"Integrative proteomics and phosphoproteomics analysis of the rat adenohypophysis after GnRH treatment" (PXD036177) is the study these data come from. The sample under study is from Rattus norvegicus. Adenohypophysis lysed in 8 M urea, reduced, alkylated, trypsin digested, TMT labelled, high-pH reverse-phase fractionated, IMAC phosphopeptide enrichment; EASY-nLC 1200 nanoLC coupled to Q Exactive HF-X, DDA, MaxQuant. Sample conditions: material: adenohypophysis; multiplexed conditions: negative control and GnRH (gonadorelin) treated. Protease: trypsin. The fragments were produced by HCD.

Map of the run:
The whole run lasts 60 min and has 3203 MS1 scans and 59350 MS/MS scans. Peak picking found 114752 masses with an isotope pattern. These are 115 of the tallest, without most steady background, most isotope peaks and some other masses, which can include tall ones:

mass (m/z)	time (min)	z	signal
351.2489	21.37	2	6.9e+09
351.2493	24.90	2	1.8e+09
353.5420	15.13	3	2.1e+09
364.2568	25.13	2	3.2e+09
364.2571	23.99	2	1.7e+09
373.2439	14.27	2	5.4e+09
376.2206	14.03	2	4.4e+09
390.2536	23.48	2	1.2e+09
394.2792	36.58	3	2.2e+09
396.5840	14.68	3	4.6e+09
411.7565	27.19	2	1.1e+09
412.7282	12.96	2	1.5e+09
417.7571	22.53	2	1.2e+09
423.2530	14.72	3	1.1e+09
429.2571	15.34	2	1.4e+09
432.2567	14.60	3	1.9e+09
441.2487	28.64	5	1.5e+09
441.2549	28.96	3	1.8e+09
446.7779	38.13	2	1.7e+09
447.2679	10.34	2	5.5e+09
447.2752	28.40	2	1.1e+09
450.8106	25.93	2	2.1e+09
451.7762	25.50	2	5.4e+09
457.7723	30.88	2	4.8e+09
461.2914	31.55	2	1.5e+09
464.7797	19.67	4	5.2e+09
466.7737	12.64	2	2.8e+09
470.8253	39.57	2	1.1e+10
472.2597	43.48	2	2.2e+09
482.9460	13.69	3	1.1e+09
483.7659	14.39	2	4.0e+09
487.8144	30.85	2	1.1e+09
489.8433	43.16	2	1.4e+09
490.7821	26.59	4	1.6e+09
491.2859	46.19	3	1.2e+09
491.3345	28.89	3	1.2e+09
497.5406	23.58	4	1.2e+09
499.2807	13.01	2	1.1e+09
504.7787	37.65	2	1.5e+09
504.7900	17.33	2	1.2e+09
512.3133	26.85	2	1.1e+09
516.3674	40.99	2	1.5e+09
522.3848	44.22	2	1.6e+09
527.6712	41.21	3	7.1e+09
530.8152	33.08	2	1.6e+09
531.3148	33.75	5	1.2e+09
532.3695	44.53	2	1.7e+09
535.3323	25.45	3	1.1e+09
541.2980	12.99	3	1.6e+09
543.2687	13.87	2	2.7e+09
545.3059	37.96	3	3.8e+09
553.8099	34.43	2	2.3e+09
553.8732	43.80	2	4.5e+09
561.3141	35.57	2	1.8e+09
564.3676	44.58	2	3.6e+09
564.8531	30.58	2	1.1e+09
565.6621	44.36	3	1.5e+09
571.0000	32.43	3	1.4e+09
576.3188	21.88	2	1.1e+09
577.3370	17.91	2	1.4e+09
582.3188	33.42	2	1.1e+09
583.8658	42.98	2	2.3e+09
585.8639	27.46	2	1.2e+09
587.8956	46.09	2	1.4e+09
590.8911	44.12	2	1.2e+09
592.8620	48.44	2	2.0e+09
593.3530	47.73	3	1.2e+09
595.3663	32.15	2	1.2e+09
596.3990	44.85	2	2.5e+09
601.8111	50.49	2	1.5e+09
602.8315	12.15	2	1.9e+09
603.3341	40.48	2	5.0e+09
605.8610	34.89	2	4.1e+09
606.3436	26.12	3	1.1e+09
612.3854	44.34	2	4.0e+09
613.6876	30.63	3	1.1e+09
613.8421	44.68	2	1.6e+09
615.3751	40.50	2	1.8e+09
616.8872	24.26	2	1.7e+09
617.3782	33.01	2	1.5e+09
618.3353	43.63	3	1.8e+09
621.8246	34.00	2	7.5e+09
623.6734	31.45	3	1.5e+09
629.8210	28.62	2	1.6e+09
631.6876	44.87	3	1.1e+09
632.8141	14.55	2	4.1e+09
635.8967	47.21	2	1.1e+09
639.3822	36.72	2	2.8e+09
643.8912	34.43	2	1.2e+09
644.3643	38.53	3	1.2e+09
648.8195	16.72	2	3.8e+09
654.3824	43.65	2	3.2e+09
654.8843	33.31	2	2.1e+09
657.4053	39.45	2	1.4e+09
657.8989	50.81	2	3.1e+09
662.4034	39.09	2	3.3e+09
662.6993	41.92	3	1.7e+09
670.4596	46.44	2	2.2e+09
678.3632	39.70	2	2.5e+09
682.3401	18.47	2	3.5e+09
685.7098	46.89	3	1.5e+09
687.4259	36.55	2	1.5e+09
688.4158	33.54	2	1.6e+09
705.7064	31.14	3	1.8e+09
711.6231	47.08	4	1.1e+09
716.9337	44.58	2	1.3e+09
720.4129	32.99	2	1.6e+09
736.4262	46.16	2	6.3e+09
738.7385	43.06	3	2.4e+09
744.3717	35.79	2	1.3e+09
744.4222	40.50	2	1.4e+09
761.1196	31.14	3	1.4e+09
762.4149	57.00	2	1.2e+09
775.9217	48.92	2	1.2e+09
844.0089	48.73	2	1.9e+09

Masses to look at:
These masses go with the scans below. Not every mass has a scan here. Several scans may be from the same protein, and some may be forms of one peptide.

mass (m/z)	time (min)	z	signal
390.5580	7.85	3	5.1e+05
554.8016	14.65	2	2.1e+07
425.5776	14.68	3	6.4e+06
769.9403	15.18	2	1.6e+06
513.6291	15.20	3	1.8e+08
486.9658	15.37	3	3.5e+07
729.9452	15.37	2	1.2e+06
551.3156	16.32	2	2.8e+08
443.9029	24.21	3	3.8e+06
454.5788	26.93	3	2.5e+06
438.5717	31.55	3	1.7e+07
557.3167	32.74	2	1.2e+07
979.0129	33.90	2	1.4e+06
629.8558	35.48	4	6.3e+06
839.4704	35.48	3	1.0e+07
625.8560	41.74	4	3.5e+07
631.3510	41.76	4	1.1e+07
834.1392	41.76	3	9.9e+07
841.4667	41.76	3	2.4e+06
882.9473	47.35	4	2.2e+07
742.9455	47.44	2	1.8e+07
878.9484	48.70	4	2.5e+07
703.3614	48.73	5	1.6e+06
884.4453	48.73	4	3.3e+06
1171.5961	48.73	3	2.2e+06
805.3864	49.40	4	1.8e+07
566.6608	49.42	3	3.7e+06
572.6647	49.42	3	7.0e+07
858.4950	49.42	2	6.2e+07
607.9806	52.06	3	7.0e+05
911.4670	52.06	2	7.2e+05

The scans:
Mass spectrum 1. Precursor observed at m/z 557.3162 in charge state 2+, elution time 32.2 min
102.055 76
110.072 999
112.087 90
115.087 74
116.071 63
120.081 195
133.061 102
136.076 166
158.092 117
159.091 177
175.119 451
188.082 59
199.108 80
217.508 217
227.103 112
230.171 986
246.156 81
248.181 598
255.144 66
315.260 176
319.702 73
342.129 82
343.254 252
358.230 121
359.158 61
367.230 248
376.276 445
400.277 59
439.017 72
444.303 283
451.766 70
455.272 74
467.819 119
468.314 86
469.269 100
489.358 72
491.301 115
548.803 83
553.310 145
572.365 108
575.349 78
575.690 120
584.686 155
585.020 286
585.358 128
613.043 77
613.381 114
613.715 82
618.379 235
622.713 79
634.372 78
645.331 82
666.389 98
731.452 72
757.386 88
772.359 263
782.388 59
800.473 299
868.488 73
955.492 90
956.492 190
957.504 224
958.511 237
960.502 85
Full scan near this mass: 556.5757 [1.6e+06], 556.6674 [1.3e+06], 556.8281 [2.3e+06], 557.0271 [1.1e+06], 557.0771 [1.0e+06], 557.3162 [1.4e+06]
Interpretation: (+229.16)-QLYFSAR (good, 90%)
From: Euchromatic histone lysine methyltransferase 1 (Ehmt1, A0A8I6AB09)
Fragment assignments: tag ion = 230.171, y1 = 175.119, imm. F = 120.081, imm. Y = 136.076, b1 = 358.230, y1-NH3 = 158.092, imm. R-NH3 = 112.087, precursor-NH3²⁺ = 548.803, y2 = 246.156, b3 = 634.372

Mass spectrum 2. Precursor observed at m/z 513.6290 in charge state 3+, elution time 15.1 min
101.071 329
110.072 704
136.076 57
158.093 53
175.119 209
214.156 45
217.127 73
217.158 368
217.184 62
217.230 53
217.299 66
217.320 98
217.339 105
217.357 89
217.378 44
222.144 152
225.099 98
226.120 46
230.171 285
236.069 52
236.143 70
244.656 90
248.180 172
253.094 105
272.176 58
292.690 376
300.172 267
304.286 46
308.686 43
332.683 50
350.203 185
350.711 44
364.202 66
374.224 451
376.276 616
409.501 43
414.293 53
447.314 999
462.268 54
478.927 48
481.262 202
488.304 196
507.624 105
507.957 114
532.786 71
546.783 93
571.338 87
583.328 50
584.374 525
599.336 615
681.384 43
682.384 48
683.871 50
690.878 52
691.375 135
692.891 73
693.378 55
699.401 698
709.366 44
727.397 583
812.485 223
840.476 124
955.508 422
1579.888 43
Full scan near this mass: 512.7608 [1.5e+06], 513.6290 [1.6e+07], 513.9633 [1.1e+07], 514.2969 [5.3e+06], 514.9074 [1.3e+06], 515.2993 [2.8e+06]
Interpretation: (+229.16)-GSPQQIDHAK(+229.16) (firm, 99%)
From: Far upstream element-binding protein 2 (Khsrp, Q99PF5)
Fragment assignments: y2 = 447.314, imm. H = 110.072, y4 = 699.401, y1 = 376.276, b4 = 599.336, b5 = 727.397, y3 = 584.374, b2 = 374.224, b7 = 955.508, y3²⁺ = 292.690, imm. Q = 101.071, tag ion = 230.171, y5 = 812.485, y4²⁺ = 350.203, b6 = 840.476, precursor-NH3³⁺ = 507.957, internal DH = 253.094, precursor-H2O³⁺ = 507.624, internal DH-CO = 225.099, b8²⁺ = 546.783, a4 = 571.338, y8²⁺ = 583.328, internal PQ = 226.120, y4-H2O = 681.384

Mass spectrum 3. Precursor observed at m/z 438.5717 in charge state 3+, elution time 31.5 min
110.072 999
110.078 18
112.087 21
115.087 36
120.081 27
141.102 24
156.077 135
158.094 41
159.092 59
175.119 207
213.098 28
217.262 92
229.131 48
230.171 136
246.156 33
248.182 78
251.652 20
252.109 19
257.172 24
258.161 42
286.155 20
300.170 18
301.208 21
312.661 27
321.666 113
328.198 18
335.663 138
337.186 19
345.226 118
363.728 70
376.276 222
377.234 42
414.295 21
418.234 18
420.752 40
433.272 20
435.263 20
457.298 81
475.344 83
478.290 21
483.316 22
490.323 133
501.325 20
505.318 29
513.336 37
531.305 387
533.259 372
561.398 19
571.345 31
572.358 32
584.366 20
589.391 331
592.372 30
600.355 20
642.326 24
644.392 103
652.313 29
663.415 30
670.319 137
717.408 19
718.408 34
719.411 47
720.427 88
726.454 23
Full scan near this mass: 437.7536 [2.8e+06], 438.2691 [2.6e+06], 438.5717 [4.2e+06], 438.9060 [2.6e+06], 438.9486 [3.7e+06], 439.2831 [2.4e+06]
Interpretation: (+229.16)-MGDHLWVAR (firm, 99%)
From: Glutamine synthetase (Glul, P09606)
Fragment assignments: imm. H = 110.072, y4 = 531.305, b3 = 533.259, y1 = 175.119, b4²⁺ = 335.663, b4 = 670.319, tag ion = 230.171, y3 = 345.226, y5 = 644.392, imm. W = 159.092, y2-NH3 = 229.131, internal WV-CO = 258.161, y1-NH3 = 158.094, y2 = 246.156, b4-H2O = 652.313, a4 = 642.326, imm. R-NH3 = 112.087, internal WV = 286.155, internal LW = 300.170, b2 = 418.234, y3-NH3 = 328.198

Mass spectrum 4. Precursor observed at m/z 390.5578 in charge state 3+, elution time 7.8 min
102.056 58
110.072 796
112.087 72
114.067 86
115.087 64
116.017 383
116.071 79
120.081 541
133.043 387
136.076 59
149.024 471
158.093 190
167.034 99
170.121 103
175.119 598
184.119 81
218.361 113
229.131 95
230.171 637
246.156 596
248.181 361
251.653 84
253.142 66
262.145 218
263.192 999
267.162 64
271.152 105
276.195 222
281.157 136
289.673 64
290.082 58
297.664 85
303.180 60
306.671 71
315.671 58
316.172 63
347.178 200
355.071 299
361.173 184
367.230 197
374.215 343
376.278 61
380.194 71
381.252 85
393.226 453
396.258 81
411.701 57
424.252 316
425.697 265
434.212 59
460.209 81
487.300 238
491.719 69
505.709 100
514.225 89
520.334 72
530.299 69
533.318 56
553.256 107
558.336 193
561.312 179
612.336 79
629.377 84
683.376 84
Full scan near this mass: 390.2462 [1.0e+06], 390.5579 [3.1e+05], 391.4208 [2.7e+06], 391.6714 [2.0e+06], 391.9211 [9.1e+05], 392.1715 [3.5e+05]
Interpretation: (+229.16)-HSSAALAQR (firm, 99%)
From: Euchromatic histone lysine methyltransferase 1 (Ehmt1, A0A8I6AB09)
Fragment assignments: imm. H = 110.072, tag ion = 230.171, y1 = 175.119, y8-H2O²⁺ = 393.226, y3 = 374.215, y4 = 487.300, b3-H2O²⁺ = 262.145, b1 = 367.230, y5 = 558.336, y1-NH3 = 158.093, b3²⁺ = 271.152, b4-H2O²⁺ = 297.664, y6 = 629.377, b5 = 683.376, b1²⁺ = 184.119, b4 = 612.336, imm. R-NH3 = 112.087, b4²⁺ = 306.671, y2 = 303.180

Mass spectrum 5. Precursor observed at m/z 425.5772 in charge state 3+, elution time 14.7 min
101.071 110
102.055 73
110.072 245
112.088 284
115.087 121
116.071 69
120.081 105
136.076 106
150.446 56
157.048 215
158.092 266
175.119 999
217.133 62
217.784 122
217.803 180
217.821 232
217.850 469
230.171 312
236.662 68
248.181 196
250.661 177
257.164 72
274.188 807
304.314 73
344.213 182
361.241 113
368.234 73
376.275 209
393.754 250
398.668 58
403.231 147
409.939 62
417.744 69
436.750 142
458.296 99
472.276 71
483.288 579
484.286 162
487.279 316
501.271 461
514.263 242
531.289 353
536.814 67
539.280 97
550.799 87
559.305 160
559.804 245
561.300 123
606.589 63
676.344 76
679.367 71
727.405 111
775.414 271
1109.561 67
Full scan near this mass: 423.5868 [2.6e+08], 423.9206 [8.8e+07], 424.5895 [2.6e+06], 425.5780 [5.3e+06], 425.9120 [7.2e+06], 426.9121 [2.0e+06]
Interpretation: (+229.16)-NRPFQEVR (firm, 99%)
From: Receptor (chemosensory) transporter protein 4 (Rtp4, A0ABK0KWB4)
Fragment assignments: y1 = 175.119, y2 = 274.188, b2-NH3 = 483.288, b6²⁺ = 501.271, y4 = 531.289, tag ion = 230.171, imm. R-NH3 = 112.088, y6 = 775.414, y1-NH3 = 158.092, y4-NH3 = 514.263, b1 = 344.213, b2²⁺ = 250.661, y3 = 403.231, b5²⁺ = 436.750, b4-NH3 = 727.405, imm. Q = 101.071, imm. F = 120.081, b7²⁺ = 550.799, imm. E = 102.055, y2-NH3 = 257.164

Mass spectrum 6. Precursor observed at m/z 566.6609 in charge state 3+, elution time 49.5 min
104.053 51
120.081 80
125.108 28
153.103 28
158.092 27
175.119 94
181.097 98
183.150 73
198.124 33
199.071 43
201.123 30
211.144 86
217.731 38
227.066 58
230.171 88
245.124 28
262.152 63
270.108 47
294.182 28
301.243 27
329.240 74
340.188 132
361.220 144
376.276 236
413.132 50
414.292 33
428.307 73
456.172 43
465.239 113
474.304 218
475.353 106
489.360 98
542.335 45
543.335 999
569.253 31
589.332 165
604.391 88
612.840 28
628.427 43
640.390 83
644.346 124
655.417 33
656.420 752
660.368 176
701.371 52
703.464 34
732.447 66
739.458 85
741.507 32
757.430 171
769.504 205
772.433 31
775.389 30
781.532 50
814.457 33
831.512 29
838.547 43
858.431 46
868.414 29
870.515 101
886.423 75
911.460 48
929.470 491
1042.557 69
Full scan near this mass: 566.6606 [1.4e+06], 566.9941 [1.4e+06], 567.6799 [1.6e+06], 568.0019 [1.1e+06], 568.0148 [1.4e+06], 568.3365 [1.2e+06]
Interpretation: (+229.16)-VVDLLAT(-18.01)DADIVSR (fair, 80%); alternatively (+229.16)-VVDLLATD(-18.01)ADIVSR (speculative, 5%)
The peaks do not settle the modification site.
From: Adenylosuccinate synthetase isozyme 1 (Adss1, M0R629)
Fragment assignments for the first candidate: b3 = 543.335, b4 = 656.420, y9 = 929.470, y4 = 474.304, b5 = 769.504, y6 = 660.368, y5 = 589.332, y3 = 361.220, y9²⁺ = 465.239, y1 = 175.119, tag ion = 230.171, b1 = 329.240, b2 = 428.307, y10 = 1042.557, y2 = 262.152, y9-H2O = 911.460, internal AT(-18.01)D = 270.108, y8 = 858.431, a4 = 628.427, internal T(-18.01)D = 199.071, a5 = 741.507, y7 = 775.389, y2-NH3 = 245.124, a1 = 301.243, y1-NH3 = 158.092

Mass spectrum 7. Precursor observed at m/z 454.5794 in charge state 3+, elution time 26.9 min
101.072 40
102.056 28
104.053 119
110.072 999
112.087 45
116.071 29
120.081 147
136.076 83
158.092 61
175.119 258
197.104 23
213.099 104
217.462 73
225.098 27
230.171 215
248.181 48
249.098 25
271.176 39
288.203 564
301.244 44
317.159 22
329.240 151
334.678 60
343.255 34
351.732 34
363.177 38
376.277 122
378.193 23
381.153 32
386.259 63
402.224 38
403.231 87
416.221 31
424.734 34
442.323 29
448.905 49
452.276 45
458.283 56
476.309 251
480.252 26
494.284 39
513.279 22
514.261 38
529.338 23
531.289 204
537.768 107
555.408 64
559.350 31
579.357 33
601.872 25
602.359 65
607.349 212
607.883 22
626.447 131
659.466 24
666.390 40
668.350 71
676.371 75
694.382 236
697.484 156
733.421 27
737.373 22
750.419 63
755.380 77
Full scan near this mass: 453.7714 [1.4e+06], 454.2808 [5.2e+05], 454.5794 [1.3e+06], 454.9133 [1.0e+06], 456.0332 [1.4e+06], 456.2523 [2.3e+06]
Interpretation: (+229.16)-VFMSHQDLR (firm, 99%)
From: Euchromatic histone lysine methyltransferase 1 (Ehmt1, A0A8I6AB09)
Fragment assignments: imm. H = 110.072, y2 = 288.203, y1 = 175.119, b2 = 476.309, b4 = 694.382, tag ion = 230.171, b3 = 607.349, y4 = 531.289, b1 = 329.240, imm. F = 120.081, imm. M = 104.053, b7²⁺ = 537.768, y3 = 403.231, y6 = 755.380, b4-H2O = 676.371, y5 = 668.350, y1-NH3 = 158.092, y5²⁺ = 334.678, precursor-NH3³⁺ = 448.905, imm. R-NH3 = 112.087, a1 = 301.244, a4 = 666.390, imm. Q = 101.072, y2-NH3 = 271.176, y4-NH3 = 514.261, a3 = 579.357, internal HQD = 381.153, b5²⁺ = 416.221, internal SH = 225.098, b6²⁺ = 480.252, y6²⁺ = 378.193, internal SH-CO = 197.104, y4-H2O = 513.279, y6-H2O = 737.373

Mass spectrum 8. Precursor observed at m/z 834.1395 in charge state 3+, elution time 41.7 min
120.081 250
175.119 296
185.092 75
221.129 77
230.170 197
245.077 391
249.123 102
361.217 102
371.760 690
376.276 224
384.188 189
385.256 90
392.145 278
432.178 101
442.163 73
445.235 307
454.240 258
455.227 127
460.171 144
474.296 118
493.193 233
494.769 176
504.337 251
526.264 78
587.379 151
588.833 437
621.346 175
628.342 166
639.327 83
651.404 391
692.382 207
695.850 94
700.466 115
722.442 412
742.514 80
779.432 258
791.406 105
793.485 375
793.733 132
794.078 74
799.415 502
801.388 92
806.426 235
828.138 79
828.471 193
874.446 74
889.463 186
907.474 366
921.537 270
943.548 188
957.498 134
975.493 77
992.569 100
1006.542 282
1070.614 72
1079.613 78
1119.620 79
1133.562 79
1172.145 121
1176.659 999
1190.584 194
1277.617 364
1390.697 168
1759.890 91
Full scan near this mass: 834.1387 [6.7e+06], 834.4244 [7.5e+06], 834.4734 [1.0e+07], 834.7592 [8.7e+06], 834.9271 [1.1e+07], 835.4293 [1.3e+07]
Interpretation: (+229.16)-MILIQDGSQNTNVDK(+229.16)PLR (good, 90%)
From: Far upstream element-binding protein 2 (Khsrp, Q99PF5)
Fragment assignments: y4²⁺ = 371.760, y1 = 175.119, y12²⁺ = 779.432, tag ion = 230.170, precursor-H2O³⁺+i = 828.471, b6 = 943.548, b3 = 587.379, b2 = 474.296, b4 = 700.466, y3 = 385.256, y4 = 742.514, precursor-H2O³⁺ = 828.138

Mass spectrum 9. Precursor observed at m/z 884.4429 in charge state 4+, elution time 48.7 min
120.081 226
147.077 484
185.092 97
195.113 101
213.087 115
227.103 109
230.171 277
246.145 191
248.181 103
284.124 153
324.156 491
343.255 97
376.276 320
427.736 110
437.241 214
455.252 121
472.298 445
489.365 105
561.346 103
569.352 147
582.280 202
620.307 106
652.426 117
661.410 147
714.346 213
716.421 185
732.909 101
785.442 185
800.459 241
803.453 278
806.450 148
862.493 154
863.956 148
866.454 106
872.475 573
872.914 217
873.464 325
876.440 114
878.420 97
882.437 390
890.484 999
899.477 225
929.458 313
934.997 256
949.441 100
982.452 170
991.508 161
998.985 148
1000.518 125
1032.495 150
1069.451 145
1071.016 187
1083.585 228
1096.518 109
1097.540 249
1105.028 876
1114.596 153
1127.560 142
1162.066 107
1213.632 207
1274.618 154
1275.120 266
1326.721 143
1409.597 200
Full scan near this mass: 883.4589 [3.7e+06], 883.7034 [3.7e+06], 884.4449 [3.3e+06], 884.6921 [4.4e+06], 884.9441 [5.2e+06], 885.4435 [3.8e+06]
Interpretation: (+229.16)-IEPFSSPPELPDVMK(+229.16)PQDSGGSANEQAVQ + a sodium ion in place of a proton (+21.982 Da) (site open) (good, 90%)
From: Elongin-B (Elob, P62870)
Fragment assignments: b6 = 890.484, y19²⁺ = 1105.028, b6-H2O = 872.475, internal PPE = 324.156, y1 = 147.077, b2 = 472.298, b5 = 803.453, tag ion = 230.171, y22²⁺+i = 1275.120, internal PDVMK(+229.16) = 800.459, imm. F = 120.081, internal PPEL = 437.241, b9 = 1213.632, y14 = 1409.597, y2 = 246.145, b5-H2O = 785.442, b4 = 716.421, a6 = 862.493, y22²⁺ = 1274.618, y17²⁺ = 998.985, b3 = 569.352, y11 = 1069.451, b10 = 1326.721, internal PD = 213.087, internal EP = 227.103, y19-NH3²⁺ = 1096.518, internal PP = 195.113, y16²⁺ = 949.441, internal SP = 185.092, b1 = 343.255

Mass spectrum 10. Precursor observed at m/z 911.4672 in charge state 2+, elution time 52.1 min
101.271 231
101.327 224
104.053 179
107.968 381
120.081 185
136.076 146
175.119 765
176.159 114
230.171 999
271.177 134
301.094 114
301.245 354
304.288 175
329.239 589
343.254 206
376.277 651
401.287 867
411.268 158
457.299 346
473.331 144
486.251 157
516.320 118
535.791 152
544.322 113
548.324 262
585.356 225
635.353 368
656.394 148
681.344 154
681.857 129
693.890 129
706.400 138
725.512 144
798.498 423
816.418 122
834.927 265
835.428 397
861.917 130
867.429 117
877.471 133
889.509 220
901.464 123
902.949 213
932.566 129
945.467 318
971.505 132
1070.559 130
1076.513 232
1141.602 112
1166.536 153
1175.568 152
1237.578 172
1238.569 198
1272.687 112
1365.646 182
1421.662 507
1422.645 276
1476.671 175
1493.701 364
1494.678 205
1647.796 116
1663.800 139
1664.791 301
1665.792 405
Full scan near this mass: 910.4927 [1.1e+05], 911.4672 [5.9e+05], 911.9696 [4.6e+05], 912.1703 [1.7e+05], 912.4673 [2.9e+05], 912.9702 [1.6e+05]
Interpretation: (+229.16)-VQQAC(+57.02)EMVMDILR (firm, 99%)
From: Far upstream element-binding protein 2 (Khsrp, Q99PF5)
Fragment assignments: tag ion = 230.171, y3 = 401.287, y1 = 175.119, b1 = 329.239, b10 = 1421.662, y12 = 1493.701, a1 = 301.245, b2 = 457.299, b6 = 945.467, b7 = 1076.513, b3 = 585.356, precursor-NH3²⁺ = 902.949, y11 = 1365.646, imm. M = 104.053, y12-NH3 = 1476.671, y10 = 1237.578, y9 = 1166.536, b8 = 1175.568, b4 = 656.394, y2-NH3 = 271.177, y7 = 877.471, b5 = 816.418, y4 = 516.320, b12 = 1647.796

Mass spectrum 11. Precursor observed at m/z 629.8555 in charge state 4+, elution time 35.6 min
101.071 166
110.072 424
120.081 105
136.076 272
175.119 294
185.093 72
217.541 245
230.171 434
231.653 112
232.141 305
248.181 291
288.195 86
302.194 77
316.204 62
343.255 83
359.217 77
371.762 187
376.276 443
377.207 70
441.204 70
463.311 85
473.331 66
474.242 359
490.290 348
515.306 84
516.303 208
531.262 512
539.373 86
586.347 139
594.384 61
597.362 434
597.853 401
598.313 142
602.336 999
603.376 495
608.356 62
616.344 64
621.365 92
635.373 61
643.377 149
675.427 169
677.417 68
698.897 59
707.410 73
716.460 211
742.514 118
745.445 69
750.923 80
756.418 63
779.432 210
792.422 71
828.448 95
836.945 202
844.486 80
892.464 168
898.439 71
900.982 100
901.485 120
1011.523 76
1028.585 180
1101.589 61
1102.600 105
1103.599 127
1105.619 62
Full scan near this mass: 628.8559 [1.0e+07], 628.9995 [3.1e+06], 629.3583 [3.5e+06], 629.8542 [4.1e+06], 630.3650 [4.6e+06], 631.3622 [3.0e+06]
Relative to scan 8, this peptide measures about 16.00 Da heavier. Shared peaks include scan 8's y1, y4, y4²⁺ and y12²⁺. Moved by the same mass: that scan's b2 to 490.290, b3 to 603.376, b4 to 716.460.
Interpretation: (+229.16)-M(+15.99)ILIQDGSQNTNVDK(+229.16)PLR (firm, 99%)
From: Far upstream element-binding protein 2 (Khsrp, Q99PF5)
Fragment assignments: b3 = 603.376, tag ion = 230.171, b2 = 490.290, y1 = 175.119, b4 = 716.460, y12²⁺ = 779.432, y13²⁺ = 836.945, y4²⁺ = 371.762, y14-NH3²⁺ = 892.464, imm. Q = 101.071, y9²⁺ = 643.377, b8 = 1103.599, y14²⁺+i = 901.485, y4 = 742.514, y14²⁺ = 900.982, y11²⁺ = 750.923, y10²⁺ = 707.410, b1 = 377.207, y10-NH3²⁺ = 698.897

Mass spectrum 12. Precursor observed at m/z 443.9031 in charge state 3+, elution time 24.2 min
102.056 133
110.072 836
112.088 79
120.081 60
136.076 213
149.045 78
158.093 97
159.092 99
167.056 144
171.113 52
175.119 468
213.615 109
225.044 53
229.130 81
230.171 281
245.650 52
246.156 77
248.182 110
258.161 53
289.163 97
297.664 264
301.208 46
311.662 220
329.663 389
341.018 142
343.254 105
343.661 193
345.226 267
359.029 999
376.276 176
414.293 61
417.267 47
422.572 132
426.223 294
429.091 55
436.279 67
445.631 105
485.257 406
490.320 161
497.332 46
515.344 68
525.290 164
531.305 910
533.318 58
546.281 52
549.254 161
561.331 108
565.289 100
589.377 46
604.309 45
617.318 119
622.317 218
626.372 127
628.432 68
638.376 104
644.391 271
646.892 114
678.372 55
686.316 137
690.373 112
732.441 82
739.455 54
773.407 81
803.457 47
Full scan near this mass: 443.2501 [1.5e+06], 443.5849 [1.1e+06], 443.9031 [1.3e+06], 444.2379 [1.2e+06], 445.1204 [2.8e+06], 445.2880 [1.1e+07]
Relative to scan 3, this peptide measures about 15.99 Da heavier. The peaks in common include that scan's y1, y2, y3, y4 and y5. Moved by the same mass, divided by the ion's charge: scan 3's b3 to 549.254, b4 to 686.316, b4²⁺ to 343.661.
Interpretation: (+229.16)-M(+15.99)GDHLWVAR (firm, 99%)
From: Glutamine synthetase (Glul, P09606)
Fragment assignments: y4 = 531.305, imm. H = 110.072, y1 = 175.119, b3-CH4SO = 485.257, tag ion = 230.171, y5 = 644.391, y3 = 345.226, b4-CH4SO = 622.317, b4²⁺ = 343.661, b3 = 549.254, b4 = 686.316, precursor-CH4SO³⁺ = 422.572, imm. W = 159.092, y1-NH3 = 158.093, y2-NH3 = 229.130, imm. R-NH3 = 112.088, y2 = 246.156

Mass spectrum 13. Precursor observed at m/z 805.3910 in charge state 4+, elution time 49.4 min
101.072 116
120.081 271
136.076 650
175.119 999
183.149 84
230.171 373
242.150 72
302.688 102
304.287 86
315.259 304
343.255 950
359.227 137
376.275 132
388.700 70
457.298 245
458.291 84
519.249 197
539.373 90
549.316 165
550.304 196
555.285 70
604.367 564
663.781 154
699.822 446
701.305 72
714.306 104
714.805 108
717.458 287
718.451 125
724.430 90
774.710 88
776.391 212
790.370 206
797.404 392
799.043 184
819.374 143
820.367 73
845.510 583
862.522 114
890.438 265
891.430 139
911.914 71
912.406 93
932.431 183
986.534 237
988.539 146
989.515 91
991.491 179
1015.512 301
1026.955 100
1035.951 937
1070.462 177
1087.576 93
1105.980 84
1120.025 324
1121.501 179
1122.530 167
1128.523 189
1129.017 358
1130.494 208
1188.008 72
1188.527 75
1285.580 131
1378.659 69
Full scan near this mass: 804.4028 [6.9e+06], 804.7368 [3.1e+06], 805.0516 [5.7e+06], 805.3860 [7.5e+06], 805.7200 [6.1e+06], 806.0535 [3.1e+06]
Interpretation: (+229.16)-NIFLQYASTEVDGEHYMTPEDFVQR (good, 95%)
From: Electrogenic aspartate/glutamate antiporter SLC25A12, mitochondrial (Slc25a12, F1LX07)
Fragment assignments: y1 = 175.119, imm. Y = 136.076, b5 = 845.510, b3 = 604.367, tag ion = 230.171, b4 = 717.458, imm. F = 120.081, y7 = 890.438, b2 = 457.298, y8 = 991.491, y18²⁺ = 1070.462, y9 = 1122.530, y4 = 549.316, y10 = 1285.580, imm. Q = 101.072, y17²⁺ = 1026.955, y19²⁺ = 1105.980, y15²⁺ = 911.914

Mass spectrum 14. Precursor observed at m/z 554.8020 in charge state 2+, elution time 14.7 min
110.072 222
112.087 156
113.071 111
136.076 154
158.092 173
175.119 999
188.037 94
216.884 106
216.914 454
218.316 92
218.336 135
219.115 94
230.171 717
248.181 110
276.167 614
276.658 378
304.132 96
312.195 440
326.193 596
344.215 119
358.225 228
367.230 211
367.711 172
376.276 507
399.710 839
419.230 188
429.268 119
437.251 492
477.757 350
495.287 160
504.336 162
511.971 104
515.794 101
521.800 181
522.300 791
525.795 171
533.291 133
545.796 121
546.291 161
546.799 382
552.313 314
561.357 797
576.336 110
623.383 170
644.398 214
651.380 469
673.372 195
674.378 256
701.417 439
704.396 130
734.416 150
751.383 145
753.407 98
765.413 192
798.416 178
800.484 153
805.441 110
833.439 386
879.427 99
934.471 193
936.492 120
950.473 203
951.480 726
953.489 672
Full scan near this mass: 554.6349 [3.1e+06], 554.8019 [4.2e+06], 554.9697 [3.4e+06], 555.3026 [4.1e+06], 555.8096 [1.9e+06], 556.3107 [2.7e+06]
Interpretation: (+229.16)-QAFQETR (good, 95%)
From: Adenylate cyclase type 6 (Adcy6, Q03343) (or a close relative)
Fragment assignments: y1 = 175.119, tag ion = 230.171, y2 = 276.167, b5 = 833.439, b1 = 358.225, b6 = 934.471, y1-NH3 = 158.092, precursor-NH3²⁺ = 546.291, imm. R-NH3 = 112.087, y6 = 751.383, b4 = 704.396, precursor-H2O²⁺ = 545.796, b2 = 429.268, b3 = 576.336, a5 = 805.441

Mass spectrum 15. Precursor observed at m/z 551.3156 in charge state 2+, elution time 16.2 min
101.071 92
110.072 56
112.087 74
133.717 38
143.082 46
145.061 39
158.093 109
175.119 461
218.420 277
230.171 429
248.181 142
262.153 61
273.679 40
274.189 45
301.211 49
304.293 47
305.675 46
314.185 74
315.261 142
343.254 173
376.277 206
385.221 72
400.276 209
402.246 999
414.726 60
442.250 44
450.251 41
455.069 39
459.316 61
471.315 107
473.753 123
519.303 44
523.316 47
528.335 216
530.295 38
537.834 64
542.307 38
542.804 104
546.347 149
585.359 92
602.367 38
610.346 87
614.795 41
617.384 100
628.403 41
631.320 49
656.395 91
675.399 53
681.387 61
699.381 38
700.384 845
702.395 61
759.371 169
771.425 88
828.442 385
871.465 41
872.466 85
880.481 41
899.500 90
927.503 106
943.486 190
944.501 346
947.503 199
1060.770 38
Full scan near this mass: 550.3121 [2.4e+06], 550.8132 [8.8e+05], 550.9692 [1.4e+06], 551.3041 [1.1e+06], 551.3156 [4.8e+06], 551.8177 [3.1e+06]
Interpretation: (+229.16)-IQNDAGVR (firm, 99%)
From: Far upstream element-binding protein 2 (Khsrp, Q99PF5) (or a close relative)
Fragment assignments: y4 = 402.246, b4 = 700.384, y1 = 175.119, tag ion = 230.171, b6 = 828.442, b1 = 343.254, y7 = 759.371, a1 = 315.261, y1-NH3 = 158.093, b2 = 471.315, b7 = 927.503, precursor-NH3²⁺ = 542.804, imm. Q = 101.071, b3 = 585.359, b5 = 771.425, imm. R-NH3 = 112.087, y3-NH3 = 314.185, y4-NH3 = 385.221, y6 = 631.320, y2 = 274.189, precursor-H2O²⁺ = 542.307

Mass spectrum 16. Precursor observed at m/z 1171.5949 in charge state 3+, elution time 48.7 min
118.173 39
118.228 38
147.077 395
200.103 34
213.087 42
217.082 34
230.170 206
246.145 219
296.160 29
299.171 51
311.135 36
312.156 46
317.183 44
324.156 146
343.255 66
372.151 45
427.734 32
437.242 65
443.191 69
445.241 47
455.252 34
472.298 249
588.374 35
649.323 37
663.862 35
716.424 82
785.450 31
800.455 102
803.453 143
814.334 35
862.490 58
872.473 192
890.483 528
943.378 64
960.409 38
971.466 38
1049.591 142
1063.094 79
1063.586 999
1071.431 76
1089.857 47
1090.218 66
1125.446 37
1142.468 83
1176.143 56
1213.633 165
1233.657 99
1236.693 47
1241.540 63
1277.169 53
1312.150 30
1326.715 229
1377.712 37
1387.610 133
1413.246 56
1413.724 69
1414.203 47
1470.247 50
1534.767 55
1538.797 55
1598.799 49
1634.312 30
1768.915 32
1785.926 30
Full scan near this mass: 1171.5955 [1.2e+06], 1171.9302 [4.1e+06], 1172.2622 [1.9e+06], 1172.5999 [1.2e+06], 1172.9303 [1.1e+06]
Relative to scan 9, the neutral mass is about 21.98 Da lighter. Shared peaks include scan 9's b2, b4, b5, b6, b9, b10, y1 and y2. Shifted by that mass: that scan's y14 to 1387.610.
Interpretation: (+229.16)-IEPFSSPPELPDVMK(+229.16)PQDSGGSANEQAVQ (firm, 99%)
From: Elongin-B (Elob, P62870)
Fragment assignments: b15²⁺ = 1063.586, b6 = 890.483, y1 = 147.077, b2 = 472.298, b10 = 1326.715, y2 = 246.145, tag ion = 230.170, b6-H2O = 872.473, b9 = 1213.633, internal PPE = 324.156, b5 = 803.453, y14 = 1387.610, internal PDVMK(+229.16) = 800.455, b18²⁺ = 1233.657, b4 = 716.424, internal ANEQ = 443.191, b1 = 343.255, internal PPEL = 437.242, a6 = 862.490, b17²⁺ = 1176.143, b25²⁺ = 1534.767, b12 = 1538.797, b19²⁺ = 1277.169, y3-H2O = 299.171, b24²⁺ = 1470.247, b26²⁺ = 1598.799, y4 = 445.241, internal PDV = 312.156, internal NEQ = 372.151, y3 = 317.183, internal PD = 213.087, b22²⁺ = 1377.712, internal PPELPD = 649.323, internal VMK(+229.16) = 588.374, internal QA = 200.103, b14 = 1768.915, b27²⁺ = 1634.312, y23²⁺ = 1312.150

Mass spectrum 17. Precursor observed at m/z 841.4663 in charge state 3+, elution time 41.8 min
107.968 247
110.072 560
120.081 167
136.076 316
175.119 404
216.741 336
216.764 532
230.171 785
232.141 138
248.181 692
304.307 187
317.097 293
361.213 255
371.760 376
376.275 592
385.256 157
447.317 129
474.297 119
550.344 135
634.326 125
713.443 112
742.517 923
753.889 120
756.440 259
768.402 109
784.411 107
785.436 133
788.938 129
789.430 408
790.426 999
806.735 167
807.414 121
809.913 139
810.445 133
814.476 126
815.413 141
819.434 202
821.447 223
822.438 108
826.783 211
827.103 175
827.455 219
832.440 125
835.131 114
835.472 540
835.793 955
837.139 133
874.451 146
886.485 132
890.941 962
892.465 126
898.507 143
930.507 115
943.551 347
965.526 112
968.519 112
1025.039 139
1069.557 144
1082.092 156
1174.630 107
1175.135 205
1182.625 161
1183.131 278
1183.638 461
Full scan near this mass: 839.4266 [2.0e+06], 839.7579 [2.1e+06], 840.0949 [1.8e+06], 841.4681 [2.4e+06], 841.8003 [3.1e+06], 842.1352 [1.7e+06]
Interpretation: (+229.16)-MILIQDGSQNTNVDK(+229.16)PLR with a sodium ion in place of a proton (+21.982 Da) (unlocalised) (tentative, 40%)
From: Far upstream element-binding protein 2 (Khsrp, Q99PF5), if the peptide is right
Fragment assignments: y12²⁺ = 790.426, precursor-NH3³⁺ = 835.793, y4 = 742.517, tag ion = 230.171, precursor-H2O³⁺ = 835.472, y1 = 175.119, y4²⁺ = 371.760, b6 = 943.551, b1 = 361.213, b17²⁺+i = 1175.135, y3 = 385.256, b15²⁺ = 1069.557, y16²⁺ = 1025.039, b2 = 474.297, y15²⁺ = 968.519, b17²⁺ = 1174.630

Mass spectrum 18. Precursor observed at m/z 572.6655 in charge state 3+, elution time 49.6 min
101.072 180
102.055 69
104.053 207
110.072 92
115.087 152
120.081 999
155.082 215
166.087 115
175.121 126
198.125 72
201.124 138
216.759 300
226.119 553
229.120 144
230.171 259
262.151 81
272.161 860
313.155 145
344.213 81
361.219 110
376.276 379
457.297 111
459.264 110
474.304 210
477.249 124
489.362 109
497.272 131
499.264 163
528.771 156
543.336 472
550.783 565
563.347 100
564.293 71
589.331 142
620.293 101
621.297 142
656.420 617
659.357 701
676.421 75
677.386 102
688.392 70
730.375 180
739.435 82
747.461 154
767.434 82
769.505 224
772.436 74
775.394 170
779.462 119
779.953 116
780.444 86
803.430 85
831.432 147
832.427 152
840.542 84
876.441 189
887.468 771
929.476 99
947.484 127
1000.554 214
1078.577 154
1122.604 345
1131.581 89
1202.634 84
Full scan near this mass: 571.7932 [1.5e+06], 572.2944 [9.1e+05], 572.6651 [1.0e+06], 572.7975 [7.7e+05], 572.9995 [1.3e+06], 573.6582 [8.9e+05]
Interpretation: (+229.16)-VVDLLATDADIVSR (firm, 99%)
From: Adenylosuccinate synthetase isozyme 1 (Adss1, M0R629)
Fragment assignments: b4 = 656.420, b3 = 543.336, tag ion = 230.171, b5 = 769.505, y4 = 474.304, y8 = 876.441, y7 = 775.394, y5 = 589.331, y9 = 947.484, y1 = 175.121, y3 = 361.219, y9-H2O = 929.476, b6 = 840.542, y2 = 262.151

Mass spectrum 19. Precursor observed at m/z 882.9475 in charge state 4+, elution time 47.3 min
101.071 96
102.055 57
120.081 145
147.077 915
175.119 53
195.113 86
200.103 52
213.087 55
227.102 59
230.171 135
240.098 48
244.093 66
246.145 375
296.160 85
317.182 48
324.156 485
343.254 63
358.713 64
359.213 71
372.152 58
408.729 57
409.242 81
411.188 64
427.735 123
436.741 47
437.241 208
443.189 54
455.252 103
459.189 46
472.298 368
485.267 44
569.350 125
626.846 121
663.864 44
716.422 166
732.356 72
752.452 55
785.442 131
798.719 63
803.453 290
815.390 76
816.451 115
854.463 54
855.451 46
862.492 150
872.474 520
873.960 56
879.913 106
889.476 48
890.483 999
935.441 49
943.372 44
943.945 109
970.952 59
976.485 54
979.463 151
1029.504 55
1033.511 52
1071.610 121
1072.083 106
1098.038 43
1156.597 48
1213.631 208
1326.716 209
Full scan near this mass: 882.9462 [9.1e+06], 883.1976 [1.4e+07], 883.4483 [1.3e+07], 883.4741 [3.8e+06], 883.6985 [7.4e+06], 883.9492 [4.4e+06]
Compared with scan 16, this peptide measures about 16.00 Da heavier. The peaks in common include that scan's b4, b5, b6, b9, b10, y1, y2 and y3.
Interpretation: (+229.16)-IEPFSSPPELPDVM(+15.99)K(+229.16)PQDSGGSANEQAVQ (good, 90%)
From: Elongin-B (Elob, P62870)
Fragment assignments: b6 = 890.483, y1 = 147.077, b6-H2O = 872.474, internal PPE = 324.156, y2 = 246.145, b2 = 472.298, b5 = 803.453, b10 = 1326.716, b9 = 1213.631, internal PPEL = 437.241, b4 = 716.422, a6 = 862.492, imm. F = 120.081, tag ion = 230.171, b5-H2O = 785.442, b3 = 569.350, internal PDVM(+15.99)K(+229.16) = 816.451, imm. Q = 101.071, internal PP = 195.113, internal QD = 244.093, internal SPPE = 411.188, b1 = 343.254, internal EP = 227.102, internal NEQ = 372.152, imm. E = 102.055, internal PD = 213.087, internal ANEQ = 443.189, internal QA = 200.103, y3 = 317.182, internal PDVM(+15.99) = 459.189

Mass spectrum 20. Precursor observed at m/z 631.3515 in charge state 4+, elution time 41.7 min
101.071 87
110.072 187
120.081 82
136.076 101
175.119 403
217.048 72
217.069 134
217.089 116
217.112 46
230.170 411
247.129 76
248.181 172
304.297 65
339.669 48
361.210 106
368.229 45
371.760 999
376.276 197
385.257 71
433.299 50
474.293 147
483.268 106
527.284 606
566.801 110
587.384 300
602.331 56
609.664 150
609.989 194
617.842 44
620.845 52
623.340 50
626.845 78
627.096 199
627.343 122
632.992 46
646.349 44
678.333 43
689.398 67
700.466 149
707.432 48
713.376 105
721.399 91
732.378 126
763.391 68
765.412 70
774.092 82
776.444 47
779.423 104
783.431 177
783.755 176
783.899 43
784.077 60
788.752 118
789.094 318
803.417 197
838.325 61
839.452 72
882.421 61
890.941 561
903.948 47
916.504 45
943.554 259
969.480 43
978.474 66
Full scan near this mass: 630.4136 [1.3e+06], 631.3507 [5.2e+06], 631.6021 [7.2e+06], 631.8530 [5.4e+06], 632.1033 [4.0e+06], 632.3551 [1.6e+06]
Interpretation: (+229.16)-MILIQDGSQNTNVDK(+229.16)PLR, carrying a sodium ion in place of a proton (+21.982 Da) at an undetermined site (tentative, 40%)
From: Far upstream element-binding protein 2 (Khsrp, Q99PF5), if the peptide is right
Fragment assignments: y4²⁺ = 371.760, tag ion = 230.170, y1 = 175.119, b3 = 587.384, precursor-NH3⁴⁺ = 627.096, b4 = 700.466, b2 = 474.293, precursor-NH3⁴⁺+i = 627.343, b1 = 361.210, y12²⁺ = 779.423, y17³⁺ = 721.399, imm. Q = 101.071, precursor-H2O⁴⁺ = 626.845, y3 = 385.257, y3-NH3 = 368.229

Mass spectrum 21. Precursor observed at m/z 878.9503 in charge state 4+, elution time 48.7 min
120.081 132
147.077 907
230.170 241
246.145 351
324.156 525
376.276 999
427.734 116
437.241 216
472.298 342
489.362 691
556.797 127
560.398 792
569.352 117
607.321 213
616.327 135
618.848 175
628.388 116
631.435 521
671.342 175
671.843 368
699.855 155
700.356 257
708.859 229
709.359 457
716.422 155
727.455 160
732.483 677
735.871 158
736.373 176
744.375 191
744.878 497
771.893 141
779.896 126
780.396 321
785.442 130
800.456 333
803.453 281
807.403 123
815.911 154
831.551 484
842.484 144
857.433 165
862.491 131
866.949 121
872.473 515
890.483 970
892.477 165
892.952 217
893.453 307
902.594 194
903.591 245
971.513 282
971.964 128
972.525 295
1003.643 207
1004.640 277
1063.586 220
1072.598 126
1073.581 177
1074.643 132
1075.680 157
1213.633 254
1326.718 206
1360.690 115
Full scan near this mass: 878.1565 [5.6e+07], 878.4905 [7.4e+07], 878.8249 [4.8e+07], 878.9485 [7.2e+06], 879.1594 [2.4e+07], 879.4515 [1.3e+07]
The same neutral mass as scan 16, at another charge and at about the same time. Shared peaks include that scan's b4, b5, b6, b9, b10, b15²⁺, y1 and y2.
Interpretation: (+229.16)-IEPFSSPPELPDVMK(+229.16)PQDSGGSANEQAVQ (good, 90%)
From: Elongin-B (Elob, P62870)
Fragment assignments: b6 = 890.483, y1 = 147.077, internal PPE = 324.156, b6-H2O = 872.473, y2 = 246.145, b2 = 472.298, internal PDVMK(+229.16) = 800.456, b5 = 803.453, b9 = 1213.633, tag ion = 230.170, b15²⁺ = 1063.586, internal PPEL = 437.241, b10 = 1326.718, b4 = 716.422, imm. F = 120.081, a6 = 862.491, b5-H2O = 785.442, b3 = 569.352

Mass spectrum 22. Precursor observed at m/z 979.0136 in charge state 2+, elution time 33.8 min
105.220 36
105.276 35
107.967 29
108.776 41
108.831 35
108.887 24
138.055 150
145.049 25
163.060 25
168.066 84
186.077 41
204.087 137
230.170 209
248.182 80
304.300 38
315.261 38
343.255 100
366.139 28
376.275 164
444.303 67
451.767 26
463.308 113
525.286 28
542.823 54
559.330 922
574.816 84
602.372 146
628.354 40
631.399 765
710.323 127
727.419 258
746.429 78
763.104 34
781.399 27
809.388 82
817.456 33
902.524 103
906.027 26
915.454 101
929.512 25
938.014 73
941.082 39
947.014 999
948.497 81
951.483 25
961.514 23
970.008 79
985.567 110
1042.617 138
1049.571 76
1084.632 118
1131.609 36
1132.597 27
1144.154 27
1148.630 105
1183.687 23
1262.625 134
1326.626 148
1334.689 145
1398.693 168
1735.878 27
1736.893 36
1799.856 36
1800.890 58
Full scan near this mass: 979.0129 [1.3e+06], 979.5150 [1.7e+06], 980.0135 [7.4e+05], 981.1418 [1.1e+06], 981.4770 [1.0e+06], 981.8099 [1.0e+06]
Interpretation: unidentified

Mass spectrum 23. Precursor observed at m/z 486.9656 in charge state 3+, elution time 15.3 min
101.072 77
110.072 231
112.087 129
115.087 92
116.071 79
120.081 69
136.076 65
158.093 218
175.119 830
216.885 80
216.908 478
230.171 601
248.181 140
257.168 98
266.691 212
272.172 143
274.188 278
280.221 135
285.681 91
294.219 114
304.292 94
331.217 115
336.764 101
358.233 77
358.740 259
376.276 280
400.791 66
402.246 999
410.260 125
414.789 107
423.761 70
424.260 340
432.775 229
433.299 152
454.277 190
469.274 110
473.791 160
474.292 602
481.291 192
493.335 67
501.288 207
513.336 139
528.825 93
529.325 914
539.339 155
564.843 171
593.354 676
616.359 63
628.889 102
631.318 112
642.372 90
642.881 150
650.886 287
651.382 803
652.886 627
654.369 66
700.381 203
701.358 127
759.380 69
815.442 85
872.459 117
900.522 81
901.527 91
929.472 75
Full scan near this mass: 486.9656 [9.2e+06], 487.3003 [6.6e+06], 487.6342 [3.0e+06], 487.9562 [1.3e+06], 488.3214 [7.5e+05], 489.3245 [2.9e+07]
Relative to scan 15, this peptide measures about 357.26 Da heavier. Shared peaks include that scan's y1, y2, y4, y6 and y7.
Interpretation: (+229.16)-K(+229.16)IQNDAGVR (firm, 99%)
From: Far upstream element-binding protein 2 (Khsrp, Q99PF5) (or a close relative)
Fragment assignments: y4 = 402.246, b5²⁺ = 529.325, y1 = 175.119, b7²⁺ = 593.354, tag ion = 230.171, y2 = 274.188, y1-NH3 = 158.093, precursor-NH3³⁺ = 481.291, b6²⁺ = 564.843, imm. R-NH3 = 112.087, y8 = 872.459, b1²⁺ = 294.219, y6 = 631.318, b3²⁺ = 414.789, imm. Q = 101.072, y7 = 759.380

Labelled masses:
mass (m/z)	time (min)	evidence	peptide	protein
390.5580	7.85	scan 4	(+229.16)-HSSAALAQR	Ehmt1
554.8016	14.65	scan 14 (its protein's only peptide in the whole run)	(+229.16)-QAFQETR	Adcy6 (or a close relative) (rests on one peptide)
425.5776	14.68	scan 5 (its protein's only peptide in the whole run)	(+229.16)-NRPFQEVR	Rtp4 (rests on one peptide)
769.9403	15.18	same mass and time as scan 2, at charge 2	(+229.16)-GSPQQIDHAK(+229.16)	Khsrp
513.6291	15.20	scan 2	(+229.16)-GSPQQIDHAK(+229.16)	Khsrp
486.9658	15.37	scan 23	(+229.16)-K(+229.16)IQNDAGVR	Khsrp (or a close relative)
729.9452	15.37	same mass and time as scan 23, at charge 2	(+229.16)-K(+229.16)IQNDAGVR	Khsrp (or a close relative)
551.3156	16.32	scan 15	(+229.16)-IQNDAGVR	Khsrp (or a close relative)
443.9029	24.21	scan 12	(+229.16)-M(+15.99)GDHLWVAR	Glul
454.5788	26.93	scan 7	(+229.16)-VFMSHQDLR	Ehmt1
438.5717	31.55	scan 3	(+229.16)-MGDHLWVAR	Glul
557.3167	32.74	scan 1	(+229.16)-QLYFSAR	Ehmt1
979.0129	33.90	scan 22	not assigned	-
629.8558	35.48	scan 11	(+229.16)-M(+15.99)ILIQDGSQNTNVDK(+229.16)PLR	Khsrp
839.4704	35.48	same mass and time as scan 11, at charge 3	(+229.16)-M(+15.99)ILIQDGSQNTNVDK(+229.16)PLR	Khsrp
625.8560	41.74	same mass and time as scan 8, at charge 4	(+229.16)-MILIQDGSQNTNVDK(+229.16)PLR	Khsrp
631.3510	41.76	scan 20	(+229.16)-MILIQDGSQNTNVDK(+229.16)PLR + a sodium ion in place of a proton (+21.982 Da) (site open) (only a guess)	Khsrp, if the peptide is right
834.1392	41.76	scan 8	(+229.16)-MILIQDGSQNTNVDK(+229.16)PLR	Khsrp
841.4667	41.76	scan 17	(+229.16)-MILIQDGSQNTNVDK(+229.16)PLR + a sodium ion in place of a proton (+21.982 Da) (site open) (only a guess)	Khsrp, if the peptide is right
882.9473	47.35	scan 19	(+229.16)-IEPFSSPPELPDVM(+15.99)K(+229.16)PQDSGGSANEQAVQ	Elob
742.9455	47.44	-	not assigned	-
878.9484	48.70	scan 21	(+229.16)-IEPFSSPPELPDVMK(+229.16)PQDSGGSANEQAVQ	Elob
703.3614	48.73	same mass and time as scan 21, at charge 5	(+229.16)-IEPFSSPPELPDVMK(+229.16)PQDSGGSANEQAVQ	Elob
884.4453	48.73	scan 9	(+229.16)-IEPFSSPPELPDVMK(+229.16)PQDSGGSANEQAVQ with a sodium ion in place of a proton (+21.982 Da) (unlocalised)	Elob
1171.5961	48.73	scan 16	(+229.16)-IEPFSSPPELPDVMK(+229.16)PQDSGGSANEQAVQ	Elob
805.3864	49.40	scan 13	(+229.16)-NIFLQYASTEVDGEHYMTPEDFVQR	Slc25a12
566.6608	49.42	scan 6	(+229.16)-VVDLLAT(-18.01)DADIVSR (site uncertain)	Adss1
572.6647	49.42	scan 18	(+229.16)-VVDLLATDADIVSR	Adss1
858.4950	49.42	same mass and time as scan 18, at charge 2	(+229.16)-VVDLLATDADIVSR	Adss1
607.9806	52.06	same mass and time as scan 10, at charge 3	(+229.16)-VQQAC(+57.02)EMVMDILR	Khsrp
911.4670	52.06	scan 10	(+229.16)-VQQAC(+57.02)EMVMDILR	Khsrp

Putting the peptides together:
- Scans 1, 4 and 7: 3 peptides of Euchromatic histone lysine methyltransferase 1 (Ehmt1, A0A8I6AB09). These scans cover residues 869-875, 1340-1348 and 1393-1401 of its 1426 residues.
- Scans 2, 8, 10, 11, 15 and 23: 5 peptides of Far upstream element-binding protein 2 (Khsrp, Q99PF5). These scans cover residues 268-285, 293-305, 348-356 and 480-489 of its 721 residues. 2 of the peptides could also come from a close relative. Scans 17 and 20 may belong here too.